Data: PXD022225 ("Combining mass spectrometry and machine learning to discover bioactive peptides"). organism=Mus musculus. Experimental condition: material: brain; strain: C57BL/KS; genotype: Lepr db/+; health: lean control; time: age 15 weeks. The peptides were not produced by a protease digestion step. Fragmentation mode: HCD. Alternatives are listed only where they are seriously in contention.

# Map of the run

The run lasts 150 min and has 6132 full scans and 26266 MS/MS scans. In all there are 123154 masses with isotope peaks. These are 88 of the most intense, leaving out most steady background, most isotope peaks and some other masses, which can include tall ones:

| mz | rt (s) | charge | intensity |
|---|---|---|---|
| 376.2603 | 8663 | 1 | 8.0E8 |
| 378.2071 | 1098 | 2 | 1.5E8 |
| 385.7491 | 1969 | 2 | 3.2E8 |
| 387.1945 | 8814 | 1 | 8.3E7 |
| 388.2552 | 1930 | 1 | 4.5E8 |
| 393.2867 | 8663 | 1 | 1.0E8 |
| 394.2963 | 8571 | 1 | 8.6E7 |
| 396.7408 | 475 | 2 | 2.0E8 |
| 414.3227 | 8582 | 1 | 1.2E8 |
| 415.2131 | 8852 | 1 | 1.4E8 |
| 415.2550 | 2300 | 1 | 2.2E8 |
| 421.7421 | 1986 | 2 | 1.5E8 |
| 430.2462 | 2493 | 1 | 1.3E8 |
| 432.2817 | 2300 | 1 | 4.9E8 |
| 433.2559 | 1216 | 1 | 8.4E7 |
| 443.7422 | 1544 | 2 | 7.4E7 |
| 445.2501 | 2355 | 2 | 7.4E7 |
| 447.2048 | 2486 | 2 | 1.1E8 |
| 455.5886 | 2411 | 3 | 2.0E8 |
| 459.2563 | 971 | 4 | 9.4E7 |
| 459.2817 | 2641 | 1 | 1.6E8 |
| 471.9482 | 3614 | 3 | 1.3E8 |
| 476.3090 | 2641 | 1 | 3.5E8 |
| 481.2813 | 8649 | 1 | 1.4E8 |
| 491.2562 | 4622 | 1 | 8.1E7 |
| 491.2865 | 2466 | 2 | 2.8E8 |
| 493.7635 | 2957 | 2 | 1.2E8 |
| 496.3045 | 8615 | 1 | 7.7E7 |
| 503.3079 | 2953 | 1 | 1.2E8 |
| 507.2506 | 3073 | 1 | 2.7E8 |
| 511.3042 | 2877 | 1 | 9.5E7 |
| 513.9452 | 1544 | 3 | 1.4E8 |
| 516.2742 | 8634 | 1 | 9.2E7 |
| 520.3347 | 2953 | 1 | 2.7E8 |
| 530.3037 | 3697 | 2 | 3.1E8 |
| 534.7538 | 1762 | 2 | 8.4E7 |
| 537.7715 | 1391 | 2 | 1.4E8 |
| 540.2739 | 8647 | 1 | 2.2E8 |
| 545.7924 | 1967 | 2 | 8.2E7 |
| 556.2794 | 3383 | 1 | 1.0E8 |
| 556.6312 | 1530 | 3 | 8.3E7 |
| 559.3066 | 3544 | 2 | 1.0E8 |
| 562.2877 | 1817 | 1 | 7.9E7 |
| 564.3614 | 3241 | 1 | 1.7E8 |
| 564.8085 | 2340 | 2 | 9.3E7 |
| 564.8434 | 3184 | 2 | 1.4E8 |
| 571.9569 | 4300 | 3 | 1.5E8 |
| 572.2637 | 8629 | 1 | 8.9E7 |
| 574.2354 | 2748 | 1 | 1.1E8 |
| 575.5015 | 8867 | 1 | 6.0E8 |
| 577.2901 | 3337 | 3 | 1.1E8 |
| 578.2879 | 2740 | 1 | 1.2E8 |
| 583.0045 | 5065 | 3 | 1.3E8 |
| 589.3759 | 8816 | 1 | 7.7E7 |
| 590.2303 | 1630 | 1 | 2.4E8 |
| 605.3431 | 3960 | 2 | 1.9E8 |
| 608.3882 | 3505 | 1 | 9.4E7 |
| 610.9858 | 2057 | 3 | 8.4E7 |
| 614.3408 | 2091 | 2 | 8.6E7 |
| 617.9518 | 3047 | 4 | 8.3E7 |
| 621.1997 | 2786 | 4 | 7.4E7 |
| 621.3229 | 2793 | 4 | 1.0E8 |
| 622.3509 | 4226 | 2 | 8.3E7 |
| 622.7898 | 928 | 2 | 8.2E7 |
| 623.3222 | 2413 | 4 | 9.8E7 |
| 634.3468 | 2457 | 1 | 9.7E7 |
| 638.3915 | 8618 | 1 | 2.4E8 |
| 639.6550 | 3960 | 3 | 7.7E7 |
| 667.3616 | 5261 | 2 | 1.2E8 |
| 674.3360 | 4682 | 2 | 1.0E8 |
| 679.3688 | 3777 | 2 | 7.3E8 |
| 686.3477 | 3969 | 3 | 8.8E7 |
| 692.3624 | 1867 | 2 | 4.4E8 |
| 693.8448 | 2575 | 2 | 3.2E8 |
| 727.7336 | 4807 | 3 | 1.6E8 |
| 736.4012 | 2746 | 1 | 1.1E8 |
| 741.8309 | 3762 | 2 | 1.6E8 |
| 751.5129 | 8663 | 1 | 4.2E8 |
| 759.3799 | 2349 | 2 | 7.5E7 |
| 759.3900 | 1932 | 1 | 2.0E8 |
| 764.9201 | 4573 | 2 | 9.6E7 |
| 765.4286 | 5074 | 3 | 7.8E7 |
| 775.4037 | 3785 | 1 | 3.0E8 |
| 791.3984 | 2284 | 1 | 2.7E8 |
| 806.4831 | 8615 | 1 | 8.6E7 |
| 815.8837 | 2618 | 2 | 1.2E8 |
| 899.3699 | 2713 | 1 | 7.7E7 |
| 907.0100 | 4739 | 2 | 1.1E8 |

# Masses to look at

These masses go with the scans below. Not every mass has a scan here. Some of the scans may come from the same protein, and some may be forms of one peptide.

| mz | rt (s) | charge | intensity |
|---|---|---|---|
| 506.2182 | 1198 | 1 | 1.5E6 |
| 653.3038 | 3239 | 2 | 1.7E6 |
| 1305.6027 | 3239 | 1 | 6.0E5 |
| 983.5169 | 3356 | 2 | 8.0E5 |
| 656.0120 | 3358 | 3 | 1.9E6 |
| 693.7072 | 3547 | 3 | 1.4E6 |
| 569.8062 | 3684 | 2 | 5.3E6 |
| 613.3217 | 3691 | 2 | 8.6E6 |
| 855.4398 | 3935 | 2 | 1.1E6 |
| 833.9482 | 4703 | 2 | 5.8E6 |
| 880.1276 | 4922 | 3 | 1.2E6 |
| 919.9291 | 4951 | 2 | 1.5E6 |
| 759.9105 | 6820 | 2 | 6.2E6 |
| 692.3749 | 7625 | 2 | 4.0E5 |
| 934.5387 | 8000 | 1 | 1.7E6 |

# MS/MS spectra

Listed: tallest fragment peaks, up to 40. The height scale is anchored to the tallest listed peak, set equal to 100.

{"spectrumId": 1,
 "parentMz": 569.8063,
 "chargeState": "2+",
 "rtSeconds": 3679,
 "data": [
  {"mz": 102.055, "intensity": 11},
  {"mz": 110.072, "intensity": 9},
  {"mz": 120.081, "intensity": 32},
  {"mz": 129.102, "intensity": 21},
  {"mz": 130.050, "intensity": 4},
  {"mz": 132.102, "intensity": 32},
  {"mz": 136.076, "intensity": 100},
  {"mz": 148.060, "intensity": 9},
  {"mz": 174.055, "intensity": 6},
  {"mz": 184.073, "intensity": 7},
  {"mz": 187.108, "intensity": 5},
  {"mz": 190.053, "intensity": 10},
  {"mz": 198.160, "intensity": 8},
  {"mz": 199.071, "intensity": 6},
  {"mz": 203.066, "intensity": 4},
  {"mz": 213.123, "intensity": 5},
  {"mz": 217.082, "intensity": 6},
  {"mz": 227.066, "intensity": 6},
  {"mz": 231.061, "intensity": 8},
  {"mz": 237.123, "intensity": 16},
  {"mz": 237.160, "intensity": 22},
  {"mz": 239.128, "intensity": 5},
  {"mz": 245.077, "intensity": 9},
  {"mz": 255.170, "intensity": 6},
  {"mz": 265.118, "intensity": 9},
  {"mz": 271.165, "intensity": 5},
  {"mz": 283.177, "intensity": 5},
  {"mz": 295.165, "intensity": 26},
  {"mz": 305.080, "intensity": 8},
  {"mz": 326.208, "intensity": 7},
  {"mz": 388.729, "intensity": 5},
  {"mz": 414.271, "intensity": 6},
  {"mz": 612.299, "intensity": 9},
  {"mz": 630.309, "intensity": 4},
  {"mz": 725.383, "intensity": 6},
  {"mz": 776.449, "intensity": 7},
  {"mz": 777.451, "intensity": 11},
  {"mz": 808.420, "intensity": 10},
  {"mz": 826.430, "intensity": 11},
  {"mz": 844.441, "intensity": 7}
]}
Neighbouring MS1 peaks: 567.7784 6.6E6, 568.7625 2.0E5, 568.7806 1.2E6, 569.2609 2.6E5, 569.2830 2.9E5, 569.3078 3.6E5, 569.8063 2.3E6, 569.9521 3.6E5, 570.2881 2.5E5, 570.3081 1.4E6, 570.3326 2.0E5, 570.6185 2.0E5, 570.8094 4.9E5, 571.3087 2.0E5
Labelled peaks: y1+ +L (132.10), y2+ +Y (295.17), b2+ +ED (245.08), b6+ (630.31), b8+ +IT (844.44), b2-H2O+ (227.07), b6-H2O+ (612.30), b7-H2O+ (725.38), b8-H2O+ (826.43), a1+ (102.06), a2+ (217.08), internal TY-CO (237.12), internal TY (265.12), imm Y (136.08)
Potential peptides: {"EDASKVITYL": 0.90}

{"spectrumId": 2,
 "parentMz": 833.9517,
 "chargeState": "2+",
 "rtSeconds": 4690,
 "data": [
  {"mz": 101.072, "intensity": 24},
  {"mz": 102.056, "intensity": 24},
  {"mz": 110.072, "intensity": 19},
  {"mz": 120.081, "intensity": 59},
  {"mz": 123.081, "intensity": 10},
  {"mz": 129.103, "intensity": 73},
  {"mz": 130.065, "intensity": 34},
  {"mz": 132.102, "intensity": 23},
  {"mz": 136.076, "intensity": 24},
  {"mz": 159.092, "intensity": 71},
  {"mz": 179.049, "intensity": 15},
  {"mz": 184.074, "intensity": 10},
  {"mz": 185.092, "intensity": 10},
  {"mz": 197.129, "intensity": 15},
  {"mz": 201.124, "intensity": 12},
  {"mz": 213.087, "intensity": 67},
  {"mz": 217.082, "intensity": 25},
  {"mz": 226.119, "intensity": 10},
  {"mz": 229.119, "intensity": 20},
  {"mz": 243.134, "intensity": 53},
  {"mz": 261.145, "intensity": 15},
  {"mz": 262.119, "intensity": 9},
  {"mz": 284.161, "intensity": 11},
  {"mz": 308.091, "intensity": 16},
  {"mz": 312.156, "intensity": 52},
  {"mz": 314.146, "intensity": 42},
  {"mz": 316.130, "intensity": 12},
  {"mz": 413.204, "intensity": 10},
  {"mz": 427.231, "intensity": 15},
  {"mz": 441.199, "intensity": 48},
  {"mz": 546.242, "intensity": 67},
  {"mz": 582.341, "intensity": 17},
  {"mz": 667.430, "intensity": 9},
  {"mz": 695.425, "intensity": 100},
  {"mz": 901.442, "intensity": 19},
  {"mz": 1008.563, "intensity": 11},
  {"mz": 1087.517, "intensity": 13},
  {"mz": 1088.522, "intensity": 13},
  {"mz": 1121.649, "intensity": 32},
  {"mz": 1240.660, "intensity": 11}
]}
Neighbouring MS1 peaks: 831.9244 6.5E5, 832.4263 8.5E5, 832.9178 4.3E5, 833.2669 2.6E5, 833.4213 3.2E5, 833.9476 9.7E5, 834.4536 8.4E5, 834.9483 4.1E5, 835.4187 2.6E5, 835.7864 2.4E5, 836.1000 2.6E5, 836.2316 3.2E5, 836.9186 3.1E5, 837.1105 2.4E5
Labelled peaks: y5+ (546.24), y11+ (1240.66), b3+ +ANQ (314.15), b4+ +I (427.23), b9+ (1008.56), b10+ +I (1121.65), y2-H2O+ (217.08), internal PDV (312.16), internal PDVE (441.20), internal PKVAW (582.34), internal PKVAWI (695.43), imm Q (101.07), imm E (102.06), imm W (159.09)
Potential peptides: {"ANQIPKVAWIPDVES": 0.90}

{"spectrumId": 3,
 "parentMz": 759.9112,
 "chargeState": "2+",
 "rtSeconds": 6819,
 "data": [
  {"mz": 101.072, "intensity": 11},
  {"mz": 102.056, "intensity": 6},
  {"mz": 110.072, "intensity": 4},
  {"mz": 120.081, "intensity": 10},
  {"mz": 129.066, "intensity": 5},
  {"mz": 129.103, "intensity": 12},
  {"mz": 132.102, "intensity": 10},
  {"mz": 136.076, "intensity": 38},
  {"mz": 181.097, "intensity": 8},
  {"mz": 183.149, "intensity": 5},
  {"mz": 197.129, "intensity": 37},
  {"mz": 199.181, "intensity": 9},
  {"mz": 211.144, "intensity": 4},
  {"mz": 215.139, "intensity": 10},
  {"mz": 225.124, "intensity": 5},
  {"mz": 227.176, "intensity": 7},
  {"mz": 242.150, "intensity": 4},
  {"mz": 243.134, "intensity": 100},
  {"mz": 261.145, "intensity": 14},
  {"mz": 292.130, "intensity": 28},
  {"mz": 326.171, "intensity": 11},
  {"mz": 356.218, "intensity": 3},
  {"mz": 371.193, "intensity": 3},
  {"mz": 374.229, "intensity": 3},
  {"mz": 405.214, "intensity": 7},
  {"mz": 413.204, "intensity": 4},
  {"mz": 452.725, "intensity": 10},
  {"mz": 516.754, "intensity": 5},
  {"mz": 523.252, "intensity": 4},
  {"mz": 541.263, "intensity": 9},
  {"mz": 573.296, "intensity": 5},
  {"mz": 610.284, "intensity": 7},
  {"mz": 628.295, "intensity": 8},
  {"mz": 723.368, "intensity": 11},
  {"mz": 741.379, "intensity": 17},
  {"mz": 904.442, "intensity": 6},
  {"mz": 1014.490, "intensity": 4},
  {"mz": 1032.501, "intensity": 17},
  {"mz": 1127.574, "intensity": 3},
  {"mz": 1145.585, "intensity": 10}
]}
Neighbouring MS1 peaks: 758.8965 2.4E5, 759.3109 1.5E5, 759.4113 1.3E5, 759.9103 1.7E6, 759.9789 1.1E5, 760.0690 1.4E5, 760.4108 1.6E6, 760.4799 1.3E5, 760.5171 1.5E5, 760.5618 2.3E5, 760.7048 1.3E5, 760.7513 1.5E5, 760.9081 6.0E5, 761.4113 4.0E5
Labelled peaks: y1+ +I (132.10), y2+ +E (261.15), y3+ +I (374.23), b2+ +PL (211.14), b3+ +D (326.17), b4+ +S (413.20), b5+ +Q (541.26), b6+ +S (628.30), b7+ +I (741.38), b8+ +Y (904.44), b9+ +Q (1032.50), b10+ +L (1145.59), y2-H2O+ (243.13), y3-H2O+ (356.22), b5-H2O+ (523.25), b6-H2O+ (610.28), b7-H2O+ (723.37), b9-H2O+ (1014.49), b10-H2O+ (1127.57), a2+ (183.15), internal LI-CO (199.18), internal LI (227.18), internal QL (242.15), internal YQ (292.13), internal IYQ (405.21), imm Q (101.07), imm E (102.06), imm Y (136.08)
Potential peptides: {"PLDSQSIYQLIEI": 0.99}

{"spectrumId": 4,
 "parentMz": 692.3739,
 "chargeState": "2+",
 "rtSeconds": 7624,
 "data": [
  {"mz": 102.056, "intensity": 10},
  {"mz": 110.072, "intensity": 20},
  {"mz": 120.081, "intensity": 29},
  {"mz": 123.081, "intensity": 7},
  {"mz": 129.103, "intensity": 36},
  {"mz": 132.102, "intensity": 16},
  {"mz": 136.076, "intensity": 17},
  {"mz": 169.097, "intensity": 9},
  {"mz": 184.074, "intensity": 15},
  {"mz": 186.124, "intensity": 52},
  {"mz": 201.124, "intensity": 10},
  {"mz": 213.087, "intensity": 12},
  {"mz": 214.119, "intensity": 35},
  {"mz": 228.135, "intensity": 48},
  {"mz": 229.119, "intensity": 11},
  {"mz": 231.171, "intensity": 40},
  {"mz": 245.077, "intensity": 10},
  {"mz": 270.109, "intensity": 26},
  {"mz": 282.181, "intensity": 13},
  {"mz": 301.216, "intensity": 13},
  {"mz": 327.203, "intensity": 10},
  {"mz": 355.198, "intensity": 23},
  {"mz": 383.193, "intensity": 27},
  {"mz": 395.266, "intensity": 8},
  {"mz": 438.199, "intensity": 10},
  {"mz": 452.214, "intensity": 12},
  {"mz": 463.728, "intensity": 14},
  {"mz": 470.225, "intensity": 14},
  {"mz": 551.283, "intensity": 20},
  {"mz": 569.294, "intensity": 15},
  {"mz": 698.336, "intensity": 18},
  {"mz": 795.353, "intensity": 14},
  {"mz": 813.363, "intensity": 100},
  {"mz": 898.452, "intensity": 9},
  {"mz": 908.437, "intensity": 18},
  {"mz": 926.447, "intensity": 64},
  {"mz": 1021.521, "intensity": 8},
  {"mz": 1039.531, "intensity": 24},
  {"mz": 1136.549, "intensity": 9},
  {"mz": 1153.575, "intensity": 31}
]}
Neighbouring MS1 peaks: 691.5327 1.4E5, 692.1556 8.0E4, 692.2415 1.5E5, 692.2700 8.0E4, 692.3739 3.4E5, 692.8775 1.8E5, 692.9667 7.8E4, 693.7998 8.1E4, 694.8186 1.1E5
Labelled peaks: y1+ +L (132.10), y2+ +V (231.17), b2+ +PD (213.09), b3+ +G (270.11), b4+ +L (383.19), b5+ +S (470.23), b6+ +V (569.29), b7+ +E (698.34), b8+ +D (813.36), b9+ +I (926.45), b10+ +L (1039.53), b11+ +N (1153.58), y3-H2O+ (327.20), b5-H2O+ (452.21), b6-H2O+ (551.28), b8-H2O+ (795.35), b9-H2O+ (908.44), b10-H2O+ (1021.52), b11-NH3+ (1136.55), a4+ (355.20), a9+ (898.45), internal NV-CO (186.12), internal LS (201.12), internal NV (214.12), internal LN (228.14), internal VE (229.12), internal ED (245.08), imm E (102.06)
Potential peptides: {"PDGLSVEDILNVL": 0.99}

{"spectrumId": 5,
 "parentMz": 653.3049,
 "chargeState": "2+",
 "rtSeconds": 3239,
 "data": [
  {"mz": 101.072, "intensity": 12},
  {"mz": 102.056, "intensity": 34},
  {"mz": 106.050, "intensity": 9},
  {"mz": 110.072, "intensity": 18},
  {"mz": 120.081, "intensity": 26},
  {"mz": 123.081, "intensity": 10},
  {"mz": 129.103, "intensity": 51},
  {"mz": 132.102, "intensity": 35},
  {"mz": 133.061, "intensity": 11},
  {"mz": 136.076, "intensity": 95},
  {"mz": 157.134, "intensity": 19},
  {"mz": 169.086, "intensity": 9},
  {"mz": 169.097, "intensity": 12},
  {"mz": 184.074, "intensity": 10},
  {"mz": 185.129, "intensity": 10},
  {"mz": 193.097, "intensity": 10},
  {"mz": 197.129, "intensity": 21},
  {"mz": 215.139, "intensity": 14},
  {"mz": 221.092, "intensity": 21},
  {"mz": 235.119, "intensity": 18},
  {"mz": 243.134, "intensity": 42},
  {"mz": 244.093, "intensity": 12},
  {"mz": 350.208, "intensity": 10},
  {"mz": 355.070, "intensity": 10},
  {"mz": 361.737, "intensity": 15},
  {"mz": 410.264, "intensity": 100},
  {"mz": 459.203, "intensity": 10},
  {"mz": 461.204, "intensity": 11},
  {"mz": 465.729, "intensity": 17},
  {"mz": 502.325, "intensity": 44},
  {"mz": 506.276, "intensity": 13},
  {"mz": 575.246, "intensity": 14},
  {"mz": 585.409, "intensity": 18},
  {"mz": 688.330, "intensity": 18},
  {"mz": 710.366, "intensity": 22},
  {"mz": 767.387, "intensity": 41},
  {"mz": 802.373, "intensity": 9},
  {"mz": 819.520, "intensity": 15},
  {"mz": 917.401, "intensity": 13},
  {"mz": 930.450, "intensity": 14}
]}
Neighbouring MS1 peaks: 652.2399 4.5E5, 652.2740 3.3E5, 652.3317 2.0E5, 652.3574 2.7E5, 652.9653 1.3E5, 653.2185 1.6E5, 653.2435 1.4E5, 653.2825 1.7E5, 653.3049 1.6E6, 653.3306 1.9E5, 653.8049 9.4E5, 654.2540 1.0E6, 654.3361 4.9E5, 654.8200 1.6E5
Labelled peaks: y1+ +L (132.10), b2+ +AP (169.10), b4+ +YE (461.20), b5+ +N (575.25), b6+ +L (688.33), b7+ +N (802.37), b8+ +D (917.40), y2-H2O+ (243.13), imm Q (101.07), imm E (102.06), imm Y (136.08)
Potential peptides: {"APYENLNDQEL": 0.99}

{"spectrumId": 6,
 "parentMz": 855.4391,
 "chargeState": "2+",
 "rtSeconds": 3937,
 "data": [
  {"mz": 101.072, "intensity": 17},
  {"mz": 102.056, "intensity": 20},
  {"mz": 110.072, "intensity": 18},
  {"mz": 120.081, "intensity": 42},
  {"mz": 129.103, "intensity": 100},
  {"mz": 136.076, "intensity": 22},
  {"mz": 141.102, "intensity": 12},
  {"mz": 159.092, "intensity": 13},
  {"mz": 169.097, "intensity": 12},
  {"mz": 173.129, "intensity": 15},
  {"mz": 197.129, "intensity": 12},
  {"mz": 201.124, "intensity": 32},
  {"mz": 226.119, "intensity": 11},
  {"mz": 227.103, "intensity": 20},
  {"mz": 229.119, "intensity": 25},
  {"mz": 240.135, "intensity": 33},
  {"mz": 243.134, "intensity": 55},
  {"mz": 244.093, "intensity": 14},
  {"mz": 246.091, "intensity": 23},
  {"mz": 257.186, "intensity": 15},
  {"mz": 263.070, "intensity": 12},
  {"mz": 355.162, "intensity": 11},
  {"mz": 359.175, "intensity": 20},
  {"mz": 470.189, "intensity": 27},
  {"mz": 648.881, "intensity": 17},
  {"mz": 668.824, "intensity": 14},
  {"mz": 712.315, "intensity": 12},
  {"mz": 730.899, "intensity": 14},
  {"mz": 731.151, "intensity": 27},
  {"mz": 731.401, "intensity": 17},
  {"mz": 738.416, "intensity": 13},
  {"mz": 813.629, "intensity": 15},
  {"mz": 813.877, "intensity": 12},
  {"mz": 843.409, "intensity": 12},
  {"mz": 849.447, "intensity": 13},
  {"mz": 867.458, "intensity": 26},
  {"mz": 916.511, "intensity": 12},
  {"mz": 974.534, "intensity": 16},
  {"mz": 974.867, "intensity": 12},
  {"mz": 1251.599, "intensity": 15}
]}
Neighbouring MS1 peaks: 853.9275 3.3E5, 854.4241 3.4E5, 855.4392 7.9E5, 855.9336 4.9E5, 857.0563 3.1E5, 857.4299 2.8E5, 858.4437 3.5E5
Labelled peaks: y7+ (843.41), b7+ (738.42), b8+ +E (867.46), b12++ (668.82), y2-H2O+ (243.13), b2-H2O+ (240.14), b8-H2O+ (849.45), a1+ (102.06), internal PEQ (355.16), internal PEQD (470.19), internal PEQDLE (712.32), imm Q (101.07)
Potential peptides: {"EKPNGLVEPEQDLEL": 0.60}

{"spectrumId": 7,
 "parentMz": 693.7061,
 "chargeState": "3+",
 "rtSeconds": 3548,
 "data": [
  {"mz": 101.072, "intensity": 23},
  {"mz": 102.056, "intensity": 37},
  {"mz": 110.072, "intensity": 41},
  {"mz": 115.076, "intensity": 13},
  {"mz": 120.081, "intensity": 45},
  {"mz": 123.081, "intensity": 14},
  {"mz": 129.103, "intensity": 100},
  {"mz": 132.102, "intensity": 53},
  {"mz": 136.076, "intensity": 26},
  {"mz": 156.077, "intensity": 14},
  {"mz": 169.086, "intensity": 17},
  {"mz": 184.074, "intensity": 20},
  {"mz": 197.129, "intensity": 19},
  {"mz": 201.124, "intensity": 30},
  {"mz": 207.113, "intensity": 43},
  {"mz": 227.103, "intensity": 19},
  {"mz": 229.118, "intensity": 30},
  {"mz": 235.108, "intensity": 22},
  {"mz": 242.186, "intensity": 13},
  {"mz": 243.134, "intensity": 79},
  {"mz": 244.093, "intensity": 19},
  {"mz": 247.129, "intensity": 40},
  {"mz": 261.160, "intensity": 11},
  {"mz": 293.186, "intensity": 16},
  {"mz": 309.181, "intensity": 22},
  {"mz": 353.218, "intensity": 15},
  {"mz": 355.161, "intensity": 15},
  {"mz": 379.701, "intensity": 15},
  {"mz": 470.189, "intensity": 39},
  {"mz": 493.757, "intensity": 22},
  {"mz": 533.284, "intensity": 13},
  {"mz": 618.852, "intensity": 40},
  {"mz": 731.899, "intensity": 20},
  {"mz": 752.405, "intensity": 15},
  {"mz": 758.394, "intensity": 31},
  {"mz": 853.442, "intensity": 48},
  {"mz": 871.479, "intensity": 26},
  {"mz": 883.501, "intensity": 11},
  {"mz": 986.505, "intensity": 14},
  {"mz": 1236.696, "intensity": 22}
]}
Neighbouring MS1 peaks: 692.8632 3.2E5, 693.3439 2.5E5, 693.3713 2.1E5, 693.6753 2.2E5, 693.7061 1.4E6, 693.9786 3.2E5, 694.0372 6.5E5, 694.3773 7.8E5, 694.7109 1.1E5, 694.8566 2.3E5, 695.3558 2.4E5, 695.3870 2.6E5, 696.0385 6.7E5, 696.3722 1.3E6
Labelled peaks: y1+ +L (132.10), b2+ +LK (242.19), b12+ (1236.70), b12++ (618.85), b14++ +PE (731.90), b16++ +QD (853.44), y2-H2O+ (243.13), b4-NH3+ (353.22), internal PEQ (355.16), internal PEQD (470.19), imm Q (101.07), imm E (102.06)
Potential peptides: {"LKAGEKPNGLVEPEQDLEL": 0.90}

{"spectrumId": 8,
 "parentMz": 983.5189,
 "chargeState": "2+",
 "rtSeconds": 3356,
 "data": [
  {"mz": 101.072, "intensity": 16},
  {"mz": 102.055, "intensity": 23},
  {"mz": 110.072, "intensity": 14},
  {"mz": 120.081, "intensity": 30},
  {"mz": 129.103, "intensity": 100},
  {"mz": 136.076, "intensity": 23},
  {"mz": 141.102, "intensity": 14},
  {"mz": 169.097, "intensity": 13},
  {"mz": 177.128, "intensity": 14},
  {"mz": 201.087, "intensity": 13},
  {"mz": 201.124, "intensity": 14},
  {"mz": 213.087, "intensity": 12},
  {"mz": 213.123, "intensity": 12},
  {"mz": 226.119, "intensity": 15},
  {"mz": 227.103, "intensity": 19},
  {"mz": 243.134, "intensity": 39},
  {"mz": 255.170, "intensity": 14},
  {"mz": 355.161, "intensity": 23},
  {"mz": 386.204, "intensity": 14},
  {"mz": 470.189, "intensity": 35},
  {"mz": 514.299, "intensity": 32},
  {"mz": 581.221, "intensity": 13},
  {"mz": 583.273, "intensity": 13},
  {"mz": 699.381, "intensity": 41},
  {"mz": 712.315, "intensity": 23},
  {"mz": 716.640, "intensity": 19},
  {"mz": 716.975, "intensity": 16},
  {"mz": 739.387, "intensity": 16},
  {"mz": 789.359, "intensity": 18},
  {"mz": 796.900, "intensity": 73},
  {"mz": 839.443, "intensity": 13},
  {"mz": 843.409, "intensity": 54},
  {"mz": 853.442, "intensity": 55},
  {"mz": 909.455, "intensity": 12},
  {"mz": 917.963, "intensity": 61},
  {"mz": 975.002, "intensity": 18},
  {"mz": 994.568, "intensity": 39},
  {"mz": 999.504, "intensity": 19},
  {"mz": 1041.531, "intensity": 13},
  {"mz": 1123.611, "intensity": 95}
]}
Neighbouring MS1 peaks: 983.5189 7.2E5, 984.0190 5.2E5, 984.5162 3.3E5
Labelled peaks: y7+ (843.41), b4+ (386.20), b5+ +K (514.30), b10+ (994.57), b11+ +E (1123.61), b14++ +PEQ (739.39), b15++ +D (796.90), b16++ +L (853.44), b17++ +E (917.96), y2-H2O+ (243.13), b17-NH3++ (909.46), precursor-NH3++ (975.00), internal EP (227.10), internal PEQ (355.16), internal PEQD (470.19), internal PEQDL (583.27), internal PEQDLE (712.32), imm Q (101.07), imm E (102.06)
Potential peptides: {"KAGEKPNGLVEPEQDLEL": 0.90}

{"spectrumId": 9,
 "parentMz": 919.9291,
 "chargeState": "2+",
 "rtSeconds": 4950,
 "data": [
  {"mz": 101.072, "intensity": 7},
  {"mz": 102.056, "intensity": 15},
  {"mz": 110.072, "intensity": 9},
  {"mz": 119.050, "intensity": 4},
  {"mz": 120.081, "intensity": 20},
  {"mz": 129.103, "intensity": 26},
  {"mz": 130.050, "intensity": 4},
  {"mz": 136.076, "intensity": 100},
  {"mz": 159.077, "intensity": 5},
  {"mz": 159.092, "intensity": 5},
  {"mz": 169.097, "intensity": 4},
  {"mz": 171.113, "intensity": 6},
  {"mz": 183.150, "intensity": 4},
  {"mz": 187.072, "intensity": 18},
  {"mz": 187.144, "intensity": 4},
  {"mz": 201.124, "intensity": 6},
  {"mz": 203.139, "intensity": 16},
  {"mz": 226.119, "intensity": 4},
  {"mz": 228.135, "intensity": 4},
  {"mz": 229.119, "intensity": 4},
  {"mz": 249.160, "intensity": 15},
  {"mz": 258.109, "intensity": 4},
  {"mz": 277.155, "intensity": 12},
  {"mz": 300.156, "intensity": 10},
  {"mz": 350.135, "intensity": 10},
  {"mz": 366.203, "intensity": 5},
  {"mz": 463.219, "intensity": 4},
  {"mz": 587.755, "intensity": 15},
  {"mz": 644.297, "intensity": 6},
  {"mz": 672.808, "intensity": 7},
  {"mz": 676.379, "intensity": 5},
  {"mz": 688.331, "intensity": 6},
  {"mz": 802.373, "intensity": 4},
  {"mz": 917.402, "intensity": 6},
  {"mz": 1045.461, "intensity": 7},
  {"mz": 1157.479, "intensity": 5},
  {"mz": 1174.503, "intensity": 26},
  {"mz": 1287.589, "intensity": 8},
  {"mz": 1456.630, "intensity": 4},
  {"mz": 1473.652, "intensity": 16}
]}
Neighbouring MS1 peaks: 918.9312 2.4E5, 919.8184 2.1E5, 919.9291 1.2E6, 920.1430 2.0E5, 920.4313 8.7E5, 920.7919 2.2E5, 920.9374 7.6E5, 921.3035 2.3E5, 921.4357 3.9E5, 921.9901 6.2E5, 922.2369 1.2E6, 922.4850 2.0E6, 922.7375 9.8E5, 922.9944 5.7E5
Relative to scan 5, the neutral mass is about 533.25 Da heavier. Shared peaks include that scan's b2+, b6+, b7+ and b8+.
Labelled peaks: y2+ +LA (203.14), y3+ +Y (366.20), b2+ +AP (169.10), b6+ (688.33), b7+ +N (802.37), b8+ +D (917.40), b9+ +Q (1045.46), b10+ +E (1174.50), b11+ +L (1287.59), b13+ +GE (1473.65), b10-NH3+ (1157.48), b13-NH3+ (1456.63), internal GE-CO (159.08), internal LG (171.11), internal GE (187.07), internal NL (228.14), internal YL-CO (249.16), internal QE (258.11), internal YL (277.16), internal ELG (300.16), internal GEY (350.14), internal LGEY (463.22), imm Q (101.07), imm E (102.06), imm Y (136.08)
Potential peptides: {"APYENLNDQELGEYLA": 0.99}

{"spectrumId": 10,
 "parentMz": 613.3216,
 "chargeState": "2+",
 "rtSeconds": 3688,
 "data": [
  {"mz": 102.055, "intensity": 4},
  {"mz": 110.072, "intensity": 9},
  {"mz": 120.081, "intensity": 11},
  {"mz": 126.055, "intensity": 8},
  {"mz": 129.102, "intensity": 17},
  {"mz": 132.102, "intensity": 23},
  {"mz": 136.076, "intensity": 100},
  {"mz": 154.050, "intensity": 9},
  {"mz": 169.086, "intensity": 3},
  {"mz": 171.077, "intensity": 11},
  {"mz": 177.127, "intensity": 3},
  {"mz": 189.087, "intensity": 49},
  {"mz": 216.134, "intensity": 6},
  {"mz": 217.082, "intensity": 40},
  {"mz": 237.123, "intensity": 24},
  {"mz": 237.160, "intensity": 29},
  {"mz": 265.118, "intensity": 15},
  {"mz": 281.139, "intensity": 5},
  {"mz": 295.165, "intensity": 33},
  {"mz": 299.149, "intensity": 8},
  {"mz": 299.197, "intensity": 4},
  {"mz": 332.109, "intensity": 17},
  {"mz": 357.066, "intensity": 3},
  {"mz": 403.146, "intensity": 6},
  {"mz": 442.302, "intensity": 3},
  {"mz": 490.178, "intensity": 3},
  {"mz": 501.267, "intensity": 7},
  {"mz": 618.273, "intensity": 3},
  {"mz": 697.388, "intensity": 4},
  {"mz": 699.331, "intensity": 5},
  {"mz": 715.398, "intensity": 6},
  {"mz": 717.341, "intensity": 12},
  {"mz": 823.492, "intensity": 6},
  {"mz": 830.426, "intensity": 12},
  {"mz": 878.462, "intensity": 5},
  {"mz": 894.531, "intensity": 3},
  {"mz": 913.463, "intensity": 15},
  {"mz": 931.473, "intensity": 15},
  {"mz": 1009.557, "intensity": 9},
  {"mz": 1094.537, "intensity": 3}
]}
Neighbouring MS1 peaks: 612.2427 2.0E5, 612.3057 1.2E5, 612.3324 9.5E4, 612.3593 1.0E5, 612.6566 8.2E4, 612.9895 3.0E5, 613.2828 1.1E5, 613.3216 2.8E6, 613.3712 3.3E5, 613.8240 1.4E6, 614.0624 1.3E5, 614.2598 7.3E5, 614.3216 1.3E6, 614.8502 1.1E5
Compared with scan 1, this peptide measures about 87.03 Da heavier. Shared peaks include scan 1's y1+ and y2+. Shifted by that mass: scan 1's b2+ to 332.11 (b3+ here), b6+ to 717.34 (b7+ here), b8+ to 931.47 (b9+ here).
Labelled peaks: y1+ +L (132.10), y2+ +Y (295.17), y7+ (823.49), y8+ +A (894.53), y9+ +D (1009.56), b2+ +SE (217.08), b3+ +D (332.11), b4+ +A (403.15), b5+ +S (490.18), b6+ +K (618.27), b7+ +V (717.34), b8+ +I (830.43), b9+ +T (931.47), b10+ +Y (1094.54), b7-H2O+ (699.33), b9-H2O+ (913.46), a2+ (189.09), internal SK (216.13), internal TY-CO (237.12), internal TY (265.12), internal KVIT (442.30), imm E (102.06), imm Y (136.08)
Potential peptides: {"SEDASKVITYL": 0.99}

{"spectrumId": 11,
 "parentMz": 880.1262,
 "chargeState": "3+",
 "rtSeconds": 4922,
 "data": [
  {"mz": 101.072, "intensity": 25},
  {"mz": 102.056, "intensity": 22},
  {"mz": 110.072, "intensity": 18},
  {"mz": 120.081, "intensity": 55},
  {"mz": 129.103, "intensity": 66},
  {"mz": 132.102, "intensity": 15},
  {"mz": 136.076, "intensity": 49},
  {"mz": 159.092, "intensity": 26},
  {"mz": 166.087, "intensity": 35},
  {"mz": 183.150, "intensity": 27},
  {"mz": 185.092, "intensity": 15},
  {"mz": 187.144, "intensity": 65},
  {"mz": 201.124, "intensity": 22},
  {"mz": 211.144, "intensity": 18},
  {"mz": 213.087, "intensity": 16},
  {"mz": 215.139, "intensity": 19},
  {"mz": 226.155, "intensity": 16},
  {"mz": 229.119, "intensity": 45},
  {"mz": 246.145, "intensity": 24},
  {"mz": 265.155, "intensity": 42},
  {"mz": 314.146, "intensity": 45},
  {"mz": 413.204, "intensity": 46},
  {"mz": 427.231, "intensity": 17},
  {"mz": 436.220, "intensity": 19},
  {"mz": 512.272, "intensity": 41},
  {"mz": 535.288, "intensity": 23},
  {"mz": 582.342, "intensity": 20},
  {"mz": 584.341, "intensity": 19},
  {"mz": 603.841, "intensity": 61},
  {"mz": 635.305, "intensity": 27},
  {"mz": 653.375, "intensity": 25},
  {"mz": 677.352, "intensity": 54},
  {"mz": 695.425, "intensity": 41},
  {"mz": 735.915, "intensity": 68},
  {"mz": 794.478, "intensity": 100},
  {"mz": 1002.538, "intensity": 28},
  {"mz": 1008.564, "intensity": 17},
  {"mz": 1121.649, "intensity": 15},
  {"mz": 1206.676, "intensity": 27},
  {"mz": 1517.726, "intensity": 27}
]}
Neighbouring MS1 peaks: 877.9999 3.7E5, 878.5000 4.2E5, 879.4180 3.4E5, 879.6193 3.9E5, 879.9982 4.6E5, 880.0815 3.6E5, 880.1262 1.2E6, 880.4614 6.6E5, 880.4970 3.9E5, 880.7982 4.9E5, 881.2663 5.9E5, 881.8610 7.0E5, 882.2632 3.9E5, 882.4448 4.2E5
Compared with scan 2, this peptide measures about 971.47 Da heavier. Shared peaks include scan 2's b3+, b4+, b9+ and b10+. Moved by the same mass: that scan's y5+ to 1517.73 (y13+ here).
Labelled peaks: y1+ +L (132.10), y2+ +N (246.15), y5+ +PYE (635.31), y13+ (1517.73), b3+ +ANQ (314.15), b4+ +I (427.23), b9+ (1008.56), b10+ +I (1121.65), b18++ (1002.54), y2-NH3+ (229.12), internal PKVAW (582.34), internal PKVAWI (695.43), imm Q (101.07), imm E (102.06), imm Y (136.08), imm W (159.09)
Potential peptides: {"ANQIPKVAWIPDVESRQAPYENL": 0.90}

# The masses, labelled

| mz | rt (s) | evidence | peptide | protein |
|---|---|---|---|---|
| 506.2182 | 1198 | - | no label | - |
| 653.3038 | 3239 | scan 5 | APYENLNDQEL | Scg2 |
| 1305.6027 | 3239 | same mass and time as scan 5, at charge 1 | APYENLNDQEL | Scg2 |
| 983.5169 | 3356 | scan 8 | KAGEKPNGLVEPEQDLEL | Scg2 |
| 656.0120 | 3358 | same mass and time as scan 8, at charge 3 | KAGEKPNGLVEPEQDLEL | Scg2 |
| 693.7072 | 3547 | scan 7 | LKAGEKPNGLVEPEQDLEL | Scg2 |
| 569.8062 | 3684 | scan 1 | EDASKVITYL | Scg2 |
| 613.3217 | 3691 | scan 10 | SEDASKVITYL | Scg2 |
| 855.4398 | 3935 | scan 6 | EKPNGLVEPEQDLEL (uncertain) | Scg2, if the peptide is right |
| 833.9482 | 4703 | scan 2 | ANQIPKVAWIPDVES | Scg2 |
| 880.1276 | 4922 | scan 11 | ANQIPKVAWIPDVESRQAPYENL | Scg2 |
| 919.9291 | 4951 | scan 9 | APYENLNDQELGEYLA | Scg2 |
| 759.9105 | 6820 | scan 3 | PLDSQSIYQLIEI | Scg2 |
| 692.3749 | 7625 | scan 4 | PDGLSVEDILNVL | Scg2 |
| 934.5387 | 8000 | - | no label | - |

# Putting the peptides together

- Scans 1, 2, 3, 4, 5, 7, 8, 9, 10 and 11: 10 peptides of Secretogranin-2 (Scg2, Q03517). These scans cover residues 306-316, 344-356, 371-389, 430-442 and 477-509 of its 617 residues. Scan 6 may belong here too.